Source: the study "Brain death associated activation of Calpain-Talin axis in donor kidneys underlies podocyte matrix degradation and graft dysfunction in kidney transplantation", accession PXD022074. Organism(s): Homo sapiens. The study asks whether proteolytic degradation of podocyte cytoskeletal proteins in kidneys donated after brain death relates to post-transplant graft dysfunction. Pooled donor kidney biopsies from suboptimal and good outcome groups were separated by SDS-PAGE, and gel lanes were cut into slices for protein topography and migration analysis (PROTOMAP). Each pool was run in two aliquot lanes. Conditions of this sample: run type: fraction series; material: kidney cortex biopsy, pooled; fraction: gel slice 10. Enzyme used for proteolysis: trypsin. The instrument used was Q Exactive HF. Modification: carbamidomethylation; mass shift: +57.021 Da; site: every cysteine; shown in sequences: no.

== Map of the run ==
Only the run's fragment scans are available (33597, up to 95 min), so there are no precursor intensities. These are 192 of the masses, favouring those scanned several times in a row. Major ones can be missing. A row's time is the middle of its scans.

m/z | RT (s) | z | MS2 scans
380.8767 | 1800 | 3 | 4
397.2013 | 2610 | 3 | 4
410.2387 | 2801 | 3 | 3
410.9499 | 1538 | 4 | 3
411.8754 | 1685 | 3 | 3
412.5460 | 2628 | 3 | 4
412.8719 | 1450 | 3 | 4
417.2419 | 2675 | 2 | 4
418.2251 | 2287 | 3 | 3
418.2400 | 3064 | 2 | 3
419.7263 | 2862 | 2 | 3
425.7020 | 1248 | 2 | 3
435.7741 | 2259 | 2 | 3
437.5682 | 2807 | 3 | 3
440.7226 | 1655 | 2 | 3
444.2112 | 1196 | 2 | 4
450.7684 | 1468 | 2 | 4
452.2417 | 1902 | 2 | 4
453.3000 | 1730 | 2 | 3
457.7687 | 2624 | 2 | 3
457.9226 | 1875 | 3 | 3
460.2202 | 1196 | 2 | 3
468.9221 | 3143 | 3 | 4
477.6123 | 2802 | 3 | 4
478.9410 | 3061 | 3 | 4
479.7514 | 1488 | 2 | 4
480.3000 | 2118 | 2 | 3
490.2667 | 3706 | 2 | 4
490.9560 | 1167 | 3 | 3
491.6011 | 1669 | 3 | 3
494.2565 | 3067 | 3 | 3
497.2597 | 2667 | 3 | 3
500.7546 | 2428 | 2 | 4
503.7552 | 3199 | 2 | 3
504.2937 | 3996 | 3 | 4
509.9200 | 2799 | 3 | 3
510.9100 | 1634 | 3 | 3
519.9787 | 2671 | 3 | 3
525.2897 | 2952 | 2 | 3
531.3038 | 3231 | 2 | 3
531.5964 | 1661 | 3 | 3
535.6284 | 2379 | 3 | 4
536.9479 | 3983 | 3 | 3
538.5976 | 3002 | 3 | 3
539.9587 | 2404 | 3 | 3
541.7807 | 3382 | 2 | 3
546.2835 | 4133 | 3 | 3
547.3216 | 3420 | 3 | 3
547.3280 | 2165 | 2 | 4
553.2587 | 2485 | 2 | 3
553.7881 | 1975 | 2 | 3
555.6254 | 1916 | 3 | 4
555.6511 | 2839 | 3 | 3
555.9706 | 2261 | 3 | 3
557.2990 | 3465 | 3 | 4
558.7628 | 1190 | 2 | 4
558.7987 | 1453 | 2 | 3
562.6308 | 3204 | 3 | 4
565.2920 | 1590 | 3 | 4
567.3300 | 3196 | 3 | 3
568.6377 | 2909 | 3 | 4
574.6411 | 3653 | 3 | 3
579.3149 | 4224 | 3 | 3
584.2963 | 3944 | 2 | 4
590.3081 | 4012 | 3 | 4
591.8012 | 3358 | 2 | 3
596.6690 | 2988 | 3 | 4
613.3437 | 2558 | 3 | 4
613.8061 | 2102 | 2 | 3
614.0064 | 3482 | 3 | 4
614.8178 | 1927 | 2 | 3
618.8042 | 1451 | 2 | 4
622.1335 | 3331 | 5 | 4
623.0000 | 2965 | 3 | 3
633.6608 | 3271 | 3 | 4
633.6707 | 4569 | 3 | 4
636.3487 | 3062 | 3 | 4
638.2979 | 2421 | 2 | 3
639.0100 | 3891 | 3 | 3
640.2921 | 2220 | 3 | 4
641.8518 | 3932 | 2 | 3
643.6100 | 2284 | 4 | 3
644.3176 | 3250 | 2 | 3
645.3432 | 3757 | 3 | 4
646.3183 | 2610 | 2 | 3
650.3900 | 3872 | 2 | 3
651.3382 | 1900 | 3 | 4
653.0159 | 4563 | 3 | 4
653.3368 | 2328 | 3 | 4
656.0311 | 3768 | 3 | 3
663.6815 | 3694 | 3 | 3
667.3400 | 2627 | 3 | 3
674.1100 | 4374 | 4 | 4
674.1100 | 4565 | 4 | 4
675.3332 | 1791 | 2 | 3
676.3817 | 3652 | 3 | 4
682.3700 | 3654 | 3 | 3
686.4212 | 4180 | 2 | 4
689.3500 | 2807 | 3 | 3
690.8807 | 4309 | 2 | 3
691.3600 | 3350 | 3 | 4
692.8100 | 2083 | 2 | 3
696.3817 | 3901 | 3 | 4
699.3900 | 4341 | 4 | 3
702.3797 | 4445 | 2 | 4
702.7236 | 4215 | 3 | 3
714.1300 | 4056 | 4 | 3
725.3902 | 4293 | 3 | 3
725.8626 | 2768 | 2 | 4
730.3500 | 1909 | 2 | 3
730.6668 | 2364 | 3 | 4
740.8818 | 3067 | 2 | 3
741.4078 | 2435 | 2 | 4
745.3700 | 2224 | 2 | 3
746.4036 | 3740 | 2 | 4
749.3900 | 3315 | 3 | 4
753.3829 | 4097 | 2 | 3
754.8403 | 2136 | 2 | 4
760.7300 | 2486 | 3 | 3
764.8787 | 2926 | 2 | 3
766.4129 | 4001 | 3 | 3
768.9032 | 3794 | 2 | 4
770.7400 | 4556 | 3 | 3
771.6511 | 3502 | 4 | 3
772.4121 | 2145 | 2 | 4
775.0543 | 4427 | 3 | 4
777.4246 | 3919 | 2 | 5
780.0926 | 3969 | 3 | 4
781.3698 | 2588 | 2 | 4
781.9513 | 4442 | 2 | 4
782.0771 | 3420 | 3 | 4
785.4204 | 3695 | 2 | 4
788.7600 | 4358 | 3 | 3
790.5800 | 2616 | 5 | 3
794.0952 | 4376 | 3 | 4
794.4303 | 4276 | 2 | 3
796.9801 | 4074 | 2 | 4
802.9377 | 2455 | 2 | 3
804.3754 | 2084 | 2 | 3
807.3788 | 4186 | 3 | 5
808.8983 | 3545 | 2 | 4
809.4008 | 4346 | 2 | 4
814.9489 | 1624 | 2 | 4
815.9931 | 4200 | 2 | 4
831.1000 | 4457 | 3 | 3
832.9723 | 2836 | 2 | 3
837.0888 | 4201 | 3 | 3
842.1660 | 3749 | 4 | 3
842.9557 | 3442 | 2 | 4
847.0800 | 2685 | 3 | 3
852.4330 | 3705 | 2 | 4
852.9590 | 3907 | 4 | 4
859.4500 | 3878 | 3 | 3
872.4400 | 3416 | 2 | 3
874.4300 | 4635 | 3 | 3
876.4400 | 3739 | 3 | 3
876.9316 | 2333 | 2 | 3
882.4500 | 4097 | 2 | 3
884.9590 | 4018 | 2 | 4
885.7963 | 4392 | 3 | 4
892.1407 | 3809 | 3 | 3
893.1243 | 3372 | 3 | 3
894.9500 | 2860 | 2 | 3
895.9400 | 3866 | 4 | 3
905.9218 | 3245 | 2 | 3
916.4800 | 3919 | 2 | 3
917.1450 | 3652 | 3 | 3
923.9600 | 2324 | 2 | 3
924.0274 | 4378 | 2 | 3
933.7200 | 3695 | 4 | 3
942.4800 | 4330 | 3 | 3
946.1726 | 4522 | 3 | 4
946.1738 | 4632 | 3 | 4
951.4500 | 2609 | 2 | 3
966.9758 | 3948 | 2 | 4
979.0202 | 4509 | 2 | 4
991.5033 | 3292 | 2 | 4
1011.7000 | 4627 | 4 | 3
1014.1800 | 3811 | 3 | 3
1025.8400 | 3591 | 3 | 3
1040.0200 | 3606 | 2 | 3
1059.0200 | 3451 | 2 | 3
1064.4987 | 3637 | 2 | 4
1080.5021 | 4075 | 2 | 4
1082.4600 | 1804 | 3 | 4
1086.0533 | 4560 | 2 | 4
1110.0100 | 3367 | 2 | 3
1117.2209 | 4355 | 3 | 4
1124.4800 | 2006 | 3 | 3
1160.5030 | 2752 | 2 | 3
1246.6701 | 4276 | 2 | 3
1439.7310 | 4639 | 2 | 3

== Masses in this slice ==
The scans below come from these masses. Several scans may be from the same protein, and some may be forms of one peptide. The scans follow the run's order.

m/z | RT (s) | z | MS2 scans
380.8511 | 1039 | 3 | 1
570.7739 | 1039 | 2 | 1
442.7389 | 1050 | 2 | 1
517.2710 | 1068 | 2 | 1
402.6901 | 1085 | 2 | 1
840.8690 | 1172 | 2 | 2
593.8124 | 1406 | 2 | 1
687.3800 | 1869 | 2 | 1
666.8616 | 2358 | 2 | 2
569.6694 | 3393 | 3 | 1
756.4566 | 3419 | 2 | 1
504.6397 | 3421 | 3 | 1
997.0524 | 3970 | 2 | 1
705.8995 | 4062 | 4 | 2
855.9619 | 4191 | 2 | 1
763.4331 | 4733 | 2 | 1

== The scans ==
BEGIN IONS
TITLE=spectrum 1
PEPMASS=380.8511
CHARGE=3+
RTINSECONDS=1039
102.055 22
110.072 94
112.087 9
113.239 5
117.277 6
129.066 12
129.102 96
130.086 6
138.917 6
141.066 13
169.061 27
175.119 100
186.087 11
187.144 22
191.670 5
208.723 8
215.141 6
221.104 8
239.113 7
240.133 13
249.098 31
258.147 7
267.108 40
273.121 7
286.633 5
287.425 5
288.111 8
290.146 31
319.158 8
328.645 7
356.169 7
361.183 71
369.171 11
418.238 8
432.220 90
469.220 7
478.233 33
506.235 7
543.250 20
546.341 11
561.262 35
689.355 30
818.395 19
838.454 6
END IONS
Peptide call: GQHEKEAADR, probability 99%
Source protein: PC4 and SFRS1-interacting protein (PSIP1, O75475)
Fragment matches: 102.055 (imm(E)); 110.072 (imm(H)); 112.087 (imm(R-NH3)); 169.061 (b2-NH3); 175.119 (y1); 186.087 (b2); 239.113 (int(HE-CO)); 240.133 (int(EK-H2O)); 249.098 (int(HE-H2O)); 258.147 (int(EK)); 267.108 (int(HE)); 273.121 (y2-NH3); 290.146 (y2); 319.158 (y8+++); 361.183 (y3); 432.220 (y4); 478.233 (y8++); 543.250 (y5-H2O); 561.262 (y5); 689.355 (y6); 818.395 (y7)

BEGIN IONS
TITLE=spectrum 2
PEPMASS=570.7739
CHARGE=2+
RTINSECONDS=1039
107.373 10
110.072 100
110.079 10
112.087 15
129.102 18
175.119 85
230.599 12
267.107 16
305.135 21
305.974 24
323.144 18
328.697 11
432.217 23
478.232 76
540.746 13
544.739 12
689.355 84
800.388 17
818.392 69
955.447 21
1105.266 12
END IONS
Same neutral mass as scan 1, in a different charge state and at about the same time. Shared peaks include scan 1's y1, y4, y6, y7 and y8++.
Peptide call: GQHEKEAADR, probability 99%
Source protein: PC4 and SFRS1-interacting protein (PSIP1, O75475)
Fragment matches: 110.072 (imm(H)); 112.087 (imm(R-NH3)); 175.119 (y1); 267.107 (int(HE)); 305.135 (b3-H2O); 323.144 (b3); 432.217 (y4); 478.232 (y8++); 689.355 (y6); 800.388 (y7-H2O); 818.392 (y7); 955.447 (y8)

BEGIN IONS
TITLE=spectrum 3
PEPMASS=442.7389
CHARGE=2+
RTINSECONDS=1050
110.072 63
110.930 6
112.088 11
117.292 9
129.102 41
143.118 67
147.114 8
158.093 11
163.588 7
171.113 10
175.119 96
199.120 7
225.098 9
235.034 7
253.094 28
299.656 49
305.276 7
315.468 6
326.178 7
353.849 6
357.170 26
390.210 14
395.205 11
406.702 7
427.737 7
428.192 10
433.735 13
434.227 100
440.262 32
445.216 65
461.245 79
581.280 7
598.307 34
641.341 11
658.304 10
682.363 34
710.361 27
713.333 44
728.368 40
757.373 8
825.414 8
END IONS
Peptide call: RSSNPPAR, probability 95%
Source protein: Eukaryotic translation initiation factor 4B (EIF4B, P23588)
Fragment matches: 112.088 (imm(R-NH3)); 158.093 (y1-NH3); 175.119 (y1); 326.178 (y3-NH3); 428.192 (b4-NH3); 433.735 (p-H2O++); 434.227 (p-NH3++); 440.262 (y4); 445.216 (b4); 641.341 (y6); 682.363 (a7); 710.361 (b7); 728.368 (y7)

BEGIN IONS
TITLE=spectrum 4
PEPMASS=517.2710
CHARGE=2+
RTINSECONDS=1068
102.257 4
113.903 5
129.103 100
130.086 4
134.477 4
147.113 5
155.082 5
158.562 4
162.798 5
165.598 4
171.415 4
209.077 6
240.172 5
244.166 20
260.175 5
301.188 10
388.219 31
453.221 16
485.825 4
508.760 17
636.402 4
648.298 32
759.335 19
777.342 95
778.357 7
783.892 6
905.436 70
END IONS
Peptide call: KKEMESGPK, probability 99%
Source protein: Hematopoietic lineage cell-specific protein (HCLS1, P14317)
Fragment matches: 129.103 (y1-H2O); 130.086 (y1-NH3); 147.113 (y1); 155.082 (int(GP)); 240.172 (b2-NH3); 244.166 (y2); 301.188 (y3); 388.219 (y4); 453.221 (y8++); 508.760 (p-NH3++); 648.298 (y6); 759.335 (y7-H2O); 777.342 (y7); 905.436 (y8)

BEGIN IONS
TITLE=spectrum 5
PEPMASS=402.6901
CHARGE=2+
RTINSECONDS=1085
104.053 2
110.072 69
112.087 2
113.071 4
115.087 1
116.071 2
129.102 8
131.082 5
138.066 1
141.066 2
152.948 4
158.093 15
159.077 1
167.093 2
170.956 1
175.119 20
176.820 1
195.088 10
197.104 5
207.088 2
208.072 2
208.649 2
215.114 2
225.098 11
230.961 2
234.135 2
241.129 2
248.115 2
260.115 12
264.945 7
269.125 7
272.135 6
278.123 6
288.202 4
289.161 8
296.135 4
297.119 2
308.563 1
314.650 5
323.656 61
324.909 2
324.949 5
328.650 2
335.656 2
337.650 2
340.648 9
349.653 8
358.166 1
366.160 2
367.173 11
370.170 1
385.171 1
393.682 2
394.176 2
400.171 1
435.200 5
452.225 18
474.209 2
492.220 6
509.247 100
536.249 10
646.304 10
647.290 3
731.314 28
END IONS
Peptide call: ASHGYGGR, probability 99%
Source protein: Hematopoietic lineage cell-specific protein (HCLS1, P14317)
Fragment matches: 110.072 (imm(H)); 112.087 (imm(R-NH3)); 131.082 (a2); 141.066 (b2-H2O); 158.093 (y1-NH3); 159.077 (b2); 167.093 (int(HG-CO)); 175.119 (y1); 195.088 (int(HG)); 197.104 (int(SH-CO)); 207.088 (int(SH-H2O)); 215.114 (y2-NH3); 225.098 (int(SH)); 272.135 (y3-NH3); 278.123 (b3-H2O); 289.161 (y3); 296.135 (b3); 323.656 (y6++); 358.166 (y7-H2O++); 367.173 (y7++); 393.682 (p-H2O++); 394.176 (p-NH3++); 435.200 (y4-NH3); 452.225 (y4); 492.220 (y5-NH3); 509.247 (y5); 646.304 (y6)

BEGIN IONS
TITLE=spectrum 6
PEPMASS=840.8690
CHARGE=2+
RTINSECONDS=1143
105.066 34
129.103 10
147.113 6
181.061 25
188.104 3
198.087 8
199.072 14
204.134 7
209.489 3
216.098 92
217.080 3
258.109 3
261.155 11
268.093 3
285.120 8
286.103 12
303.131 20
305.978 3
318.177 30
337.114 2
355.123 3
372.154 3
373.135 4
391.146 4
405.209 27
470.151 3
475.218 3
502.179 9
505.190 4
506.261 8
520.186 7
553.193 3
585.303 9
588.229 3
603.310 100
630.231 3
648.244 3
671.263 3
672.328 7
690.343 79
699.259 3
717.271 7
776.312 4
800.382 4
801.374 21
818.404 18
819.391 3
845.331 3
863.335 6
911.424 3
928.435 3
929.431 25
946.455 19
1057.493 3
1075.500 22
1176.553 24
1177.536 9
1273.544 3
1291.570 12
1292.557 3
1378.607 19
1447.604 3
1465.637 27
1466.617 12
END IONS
Peptide call: SQSSDTEQQSPTSGGGK, probability 99%
Source protein: Eukaryotic translation initiation factor 4B (EIF4B, P23588)
Fragment matches: 129.103 (y1-H2O); 147.113 (y1); 188.104 (a2); 198.087 (b2-H2O); 199.072 (b2-NH3); 204.134 (y2); 216.098 (b2); 217.080 (int(DT)); 258.109 (int(EQ)); 261.155 (y3); 285.120 (b3-H2O); 286.103 (b3-NH3); 303.131 (b3); 318.177 (y4); 372.154 (b4-H2O); 373.135 (b4-NH3); 391.146 (int(SSDT)); 405.209 (y5); 505.190 (b5); 506.261 (y6); 585.303 (y7-H2O); 588.229 (b6-H2O); 603.310 (y7); 672.328 (y8-H2O); 690.343 (y8); 717.271 (b7-H2O); 800.382 (y9-H2O); 801.374 (y9-NH3); 818.404 (y9); 845.331 (b8-H2O); 863.335 (b8); 928.435 (y10-H2O); 929.431 (y10-NH3); 946.455 (y10); 1057.493 (y11-H2O); 1075.500 (y11); 1176.553 (y12); 1291.570 (y13); 1378.607 (y14); 1465.637 (y15)

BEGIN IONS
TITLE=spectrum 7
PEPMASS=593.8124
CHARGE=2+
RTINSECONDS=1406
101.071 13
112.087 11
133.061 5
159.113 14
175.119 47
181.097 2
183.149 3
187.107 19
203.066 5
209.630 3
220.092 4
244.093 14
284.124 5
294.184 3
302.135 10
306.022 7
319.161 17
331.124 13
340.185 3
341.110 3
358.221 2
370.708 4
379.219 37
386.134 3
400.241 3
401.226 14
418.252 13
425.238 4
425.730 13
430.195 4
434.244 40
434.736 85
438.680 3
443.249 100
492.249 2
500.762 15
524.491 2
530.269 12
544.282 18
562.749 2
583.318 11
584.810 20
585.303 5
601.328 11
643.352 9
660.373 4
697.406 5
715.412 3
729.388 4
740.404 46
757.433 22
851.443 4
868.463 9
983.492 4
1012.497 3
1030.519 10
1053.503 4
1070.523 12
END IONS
Peptide call: VSDQPLESRR, probability 99%
Source protein: Peroxisomal bifunctional enzyme (EHHADH, Q08426)
Fragment matches: 101.071 (imm(Q)); 112.087 (imm(R-NH3)); 159.113 (a2); 175.119 (y1); 187.107 (b2); 203.066 (int(SD)); 244.093 (int(DQ)); 284.124 (b3-H2O); 302.135 (b3); 331.124 (int(SDQ)); 340.185 (int(PLE)); 370.708 (y6-NH3++); 379.219 (y6++); 400.241 (y3-H2O); 401.226 (y3-NH3); 418.252 (y3); 430.195 (b4); 434.244 (y7-H2O++); 434.736 (y7-NH3++); 443.249 (y7++); 492.249 (y8-NH3++); 500.762 (y8++); 530.269 (y4-NH3); 544.282 (y9++); 583.318 (int(PLESR)); 584.810 (p-H2O++); 585.303 (p-NH3++); 643.352 (y5-NH3); 660.373 (y5); 740.404 (y6-NH3); 757.433 (y6); 868.463 (y7-NH3); 983.492 (y8-NH3); 1012.497 (b9); 1070.523 (y9-NH3)

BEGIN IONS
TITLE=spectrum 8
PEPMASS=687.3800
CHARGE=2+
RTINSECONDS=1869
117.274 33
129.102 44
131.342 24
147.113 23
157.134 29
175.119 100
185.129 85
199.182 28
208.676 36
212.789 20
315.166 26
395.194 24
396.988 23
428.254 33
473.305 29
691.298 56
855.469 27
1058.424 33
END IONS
Peptide call: no confident match

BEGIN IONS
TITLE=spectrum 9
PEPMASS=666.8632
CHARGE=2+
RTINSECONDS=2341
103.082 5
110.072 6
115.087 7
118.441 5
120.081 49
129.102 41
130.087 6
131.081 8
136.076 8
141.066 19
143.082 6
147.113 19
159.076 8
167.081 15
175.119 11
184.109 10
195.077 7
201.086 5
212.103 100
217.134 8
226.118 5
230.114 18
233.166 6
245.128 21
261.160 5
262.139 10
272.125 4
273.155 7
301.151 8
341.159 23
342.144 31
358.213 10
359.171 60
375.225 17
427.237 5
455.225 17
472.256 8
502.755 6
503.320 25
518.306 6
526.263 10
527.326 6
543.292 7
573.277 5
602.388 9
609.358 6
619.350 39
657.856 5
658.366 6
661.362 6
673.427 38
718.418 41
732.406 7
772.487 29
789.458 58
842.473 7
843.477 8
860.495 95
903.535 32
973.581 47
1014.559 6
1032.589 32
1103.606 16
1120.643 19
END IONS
Peptide call: GTAAEMVAVKLDK, probability 99%
Source protein: Sec1 family domain-containing protein 1 (SCFD1, Q8WVM8)
Fragment matches: 129.102 (y1-H2O); 130.087 (y1-NH3); 131.081 (a2); 141.066 (b2-H2O); 147.113 (y1); 159.076 (b2); 212.103 (b3-H2O); 230.114 (b3); 262.139 (y2); 272.125 (int(AAE)); 273.155 (a4); 301.151 (b4); 375.225 (y3); 503.320 (y4); 602.388 (y5); 657.856 (p-H2O++); 673.427 (y6); 772.487 (y7); 903.535 (y8); 1014.559 (y9-H2O); 1103.606 (y10)
Further peaks fit a co-eluting peptide: NPFLAAVTTNRK/2 at m/z 666.38, with 359.171 (b3); 472.256 (b4); 518.306 (y4); 543.292 (b5); 619.350 (y5); 718.418 (y6); 789.458 (y7); 860.495 (y8); 973.581 (y9); 1120.643 (y10)

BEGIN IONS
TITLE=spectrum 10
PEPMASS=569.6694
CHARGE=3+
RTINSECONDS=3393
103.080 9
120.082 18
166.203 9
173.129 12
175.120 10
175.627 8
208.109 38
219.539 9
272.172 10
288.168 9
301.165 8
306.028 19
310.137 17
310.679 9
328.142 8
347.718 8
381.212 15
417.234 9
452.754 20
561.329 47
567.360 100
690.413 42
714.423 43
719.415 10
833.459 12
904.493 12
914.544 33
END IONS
Peptide call: [+42.0106]-LRNPPVNAISTTLLR, probability 25%
Source protein: Peroxisomal bifunctional enzyme (EHHADH, Q08426), if the peptide is right
Fragment matches: 175.120 (y1); 310.679 (b5++); 417.234 (b7++); 452.754 (b8++); 690.413 (y6); 719.415 (b6); 833.459 (b7); 904.493 (b8)

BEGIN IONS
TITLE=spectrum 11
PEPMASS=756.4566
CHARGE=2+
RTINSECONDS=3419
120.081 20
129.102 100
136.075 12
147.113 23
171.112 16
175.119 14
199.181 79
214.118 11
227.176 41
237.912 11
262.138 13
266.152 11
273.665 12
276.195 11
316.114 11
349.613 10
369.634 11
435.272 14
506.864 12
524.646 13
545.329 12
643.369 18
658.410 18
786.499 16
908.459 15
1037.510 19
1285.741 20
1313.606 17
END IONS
Peptide call: ILADEALKLGILDK, probability 90%
Source protein: Peroxisomal bifunctional enzyme (EHHADH, Q08426)
Fragment matches: 129.102 (y1-H2O); 147.113 (y1); 171.112 (int(LG)); 199.181 (a2); 227.176 (b2); 262.138 (y2); 316.114 (int(ADE)); 545.329 (y5); 643.369 (y12++); 658.410 (y6); 786.499 (y7); 1285.741 (y12)

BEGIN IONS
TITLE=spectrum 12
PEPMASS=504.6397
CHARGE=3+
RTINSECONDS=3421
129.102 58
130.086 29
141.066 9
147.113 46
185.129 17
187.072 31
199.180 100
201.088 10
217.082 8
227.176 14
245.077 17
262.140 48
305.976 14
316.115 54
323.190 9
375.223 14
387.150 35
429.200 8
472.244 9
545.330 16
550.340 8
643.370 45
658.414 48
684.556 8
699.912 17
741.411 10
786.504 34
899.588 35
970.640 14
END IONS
The same neutral mass as scan 11, at another charge and at about the same time. Shared peaks include scan 11's b2, y1, y2, y5, y6, y7 and y12++.
Peptide call: ILADEALKLGILDK, probability 99%
Source protein: Peroxisomal bifunctional enzyme (EHHADH, Q08426)
Fragment matches: 129.102 (y1-H2O); 130.086 (y1-NH3); 147.113 (y1); 185.129 (int(LA)); 187.072 (int(AD)); 199.180 (a2); 201.088 (int(EA)); 217.082 (int(DE-CO)); 227.176 (b2); 245.077 (int(DE)); 262.140 (y2); 316.115 (int(ADE)); 375.223 (y3); 387.150 (int(ADEA)); 429.200 (int(LADE)); 545.330 (y5); 550.340 (y10++); 643.370 (y12++); 658.414 (y6); 699.912 (y13++); 786.504 (y7); 899.588 (y8); 970.640 (y9)

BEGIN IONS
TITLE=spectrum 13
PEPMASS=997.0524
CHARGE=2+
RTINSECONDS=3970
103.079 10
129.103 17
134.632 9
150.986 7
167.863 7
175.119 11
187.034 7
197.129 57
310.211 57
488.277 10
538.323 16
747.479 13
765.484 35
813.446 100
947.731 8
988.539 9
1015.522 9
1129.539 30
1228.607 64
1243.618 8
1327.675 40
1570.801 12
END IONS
Peptide call: [+26.0157]-LGILDKVVNSDPVEEAIR, probability 90%
Source protein: Peroxisomal bifunctional enzyme (EHHADH, Q08426)
Fragment matches: 175.119 (y1); 197.129 (b2); 310.211 (b3); 488.277 (y4); 538.323 (b5); 747.479 (b7-H2O); 765.484 (b7); 813.446 (y7); 988.539 (p-NH3++); 1015.522 (y9); 1129.539 (y10); 1228.607 (y11); 1327.675 (y12); 1570.801 (y14)

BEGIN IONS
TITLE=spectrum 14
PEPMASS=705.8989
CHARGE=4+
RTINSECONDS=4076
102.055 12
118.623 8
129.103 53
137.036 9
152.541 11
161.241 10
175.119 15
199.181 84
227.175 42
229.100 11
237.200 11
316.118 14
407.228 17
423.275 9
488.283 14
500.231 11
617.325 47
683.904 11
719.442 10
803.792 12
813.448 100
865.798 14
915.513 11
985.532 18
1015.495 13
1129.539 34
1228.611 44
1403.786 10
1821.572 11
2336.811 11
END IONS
Against scan 13, this peptide measures about 827.48 Da heavier. Recurring here: that scan's y1, y4, y7, y10 and y11.
Peptide call: ILADEALKLGILDKVVNSDPVEEAIR, probability 90%
Source protein: Peroxisomal bifunctional enzyme (EHHADH, Q08426)
Fragment matches: 102.055 (imm(E)); 175.119 (y1); 199.181 (a2); 227.175 (b2); 407.228 (y7++); 488.283 (y4); 617.325 (y5); 813.448 (y7); 1015.495 (y9); 1129.539 (y10); 1228.611 (y11)

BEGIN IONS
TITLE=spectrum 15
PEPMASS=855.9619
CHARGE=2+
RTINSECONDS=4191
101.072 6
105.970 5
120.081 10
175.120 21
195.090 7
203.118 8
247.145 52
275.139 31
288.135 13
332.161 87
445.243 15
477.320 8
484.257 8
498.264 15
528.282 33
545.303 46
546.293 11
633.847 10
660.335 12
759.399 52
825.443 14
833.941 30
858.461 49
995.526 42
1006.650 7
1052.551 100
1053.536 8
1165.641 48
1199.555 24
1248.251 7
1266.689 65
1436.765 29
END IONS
Peptide call: [+26.0157]-TFGLTLGHVVDEIQR, probability 80%
Source protein: Peroxisomal bifunctional enzyme (EHHADH, Q08426), if the peptide is right
Fragment matches: 101.072 (imm(Q)); 120.081 (imm(F)); 175.120 (y1); 195.090 (int(GH)); 247.145 (a2); 275.139 (b2); 332.161 (b3); 445.243 (b4); 498.264 (y8++); 528.282 (b5-H2O); 545.303 (y4); 546.293 (b5); 633.847 (y11++); 660.335 (y5); 759.399 (y6); 858.461 (y7); 995.526 (y8); 1052.551 (y9); 1165.641 (y10); 1266.689 (y11); 1436.765 (y13)

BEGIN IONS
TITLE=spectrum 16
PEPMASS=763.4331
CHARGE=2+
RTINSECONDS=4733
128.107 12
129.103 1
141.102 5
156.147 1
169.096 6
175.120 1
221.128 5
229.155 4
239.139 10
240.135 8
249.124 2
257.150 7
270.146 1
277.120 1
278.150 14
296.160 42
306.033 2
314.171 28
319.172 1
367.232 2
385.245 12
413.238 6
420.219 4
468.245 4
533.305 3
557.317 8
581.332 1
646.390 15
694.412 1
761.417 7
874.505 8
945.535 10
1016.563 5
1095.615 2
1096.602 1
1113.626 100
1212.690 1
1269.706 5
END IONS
Peptide call: [+42.0106]-LTGVPAALDLITSGR, probability 85%
Source protein: Peroxisomal bifunctional enzyme (EHHADH, Q08426)
Fragment matches: 128.107 (a1); 141.102 (int(PA-CO)); 169.096 (int(PA)); 175.120 (y1); 229.155 (a2); 239.139 (b2-H2O); 240.135 (int(PAA)); 257.150 (b2); 296.160 (b3-H2O); 314.171 (b3); 319.172 (y3); 385.245 (a4); 413.238 (b4); 420.219 (y4); 468.245 (int(PAALD)); 533.305 (y5); 557.317 (y11++); 581.332 (b6); 646.390 (y6); 761.417 (y7); 874.505 (y8); 945.535 (y9); 1016.563 (y10); 1095.615 (y11-H2O); 1096.602 (y11-NH3); 1113.626 (y11); 1212.690 (y12); 1269.706 (y13)

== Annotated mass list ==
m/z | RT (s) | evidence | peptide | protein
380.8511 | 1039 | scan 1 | GQHEKEAADR | PSIP1
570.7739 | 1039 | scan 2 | GQHEKEAADR | PSIP1
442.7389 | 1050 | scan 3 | RSSNPPAR | EIF4B
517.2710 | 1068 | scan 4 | KKEMESGPK | HCLS1
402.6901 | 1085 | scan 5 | ASHGYGGR | HCLS1
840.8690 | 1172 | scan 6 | SQSSDTEQQSPTSGGGK | EIF4B
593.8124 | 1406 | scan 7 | VSDQPLESRR | EHHADH
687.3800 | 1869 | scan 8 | unassigned | -
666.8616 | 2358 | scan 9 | GTAAEMVAVKLDK | SCFD1
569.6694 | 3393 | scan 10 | [+42.0106]-LRNPPVNAISTTLLR (only a guess) | EHHADH, if the peptide is right
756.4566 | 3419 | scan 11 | ILADEALKLGILDK | EHHADH
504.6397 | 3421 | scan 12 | ILADEALKLGILDK | EHHADH
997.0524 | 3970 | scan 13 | [+26.0157]-LGILDKVVNSDPVEEAIR | EHHADH
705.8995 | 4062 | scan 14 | ILADEALKLGILDKVVNSDPVEEAIR | EHHADH
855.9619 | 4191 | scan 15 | [+26.0157]-TFGLTLGHVVDEIQR (uncertain) | EHHADH, if the peptide is right
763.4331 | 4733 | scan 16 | [+42.0106]-LTGVPAALDLITSGR | EHHADH

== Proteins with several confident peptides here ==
- Scans 3 and 6: 2 peptides of Eukaryotic translation initiation factor 4B (EIF4B, P23588). These scans cover residues 487-511 of its 611 residues.
- Scans 4 and 5: 2 peptides of Hematopoietic lineage cell-specific protein (HCLS1, P14317). These scans cover residues 70-86 of its 486 residues.
- Scans 7, 11, 12, 13, 14 and 16: 5 peptides of Peroxisomal bifunctional enzyme (EHHADH, Q08426). These scans cover residues 142-156, 158-183 and 188-197 of its 723 residues. Scans 10 and 15 may belong here too.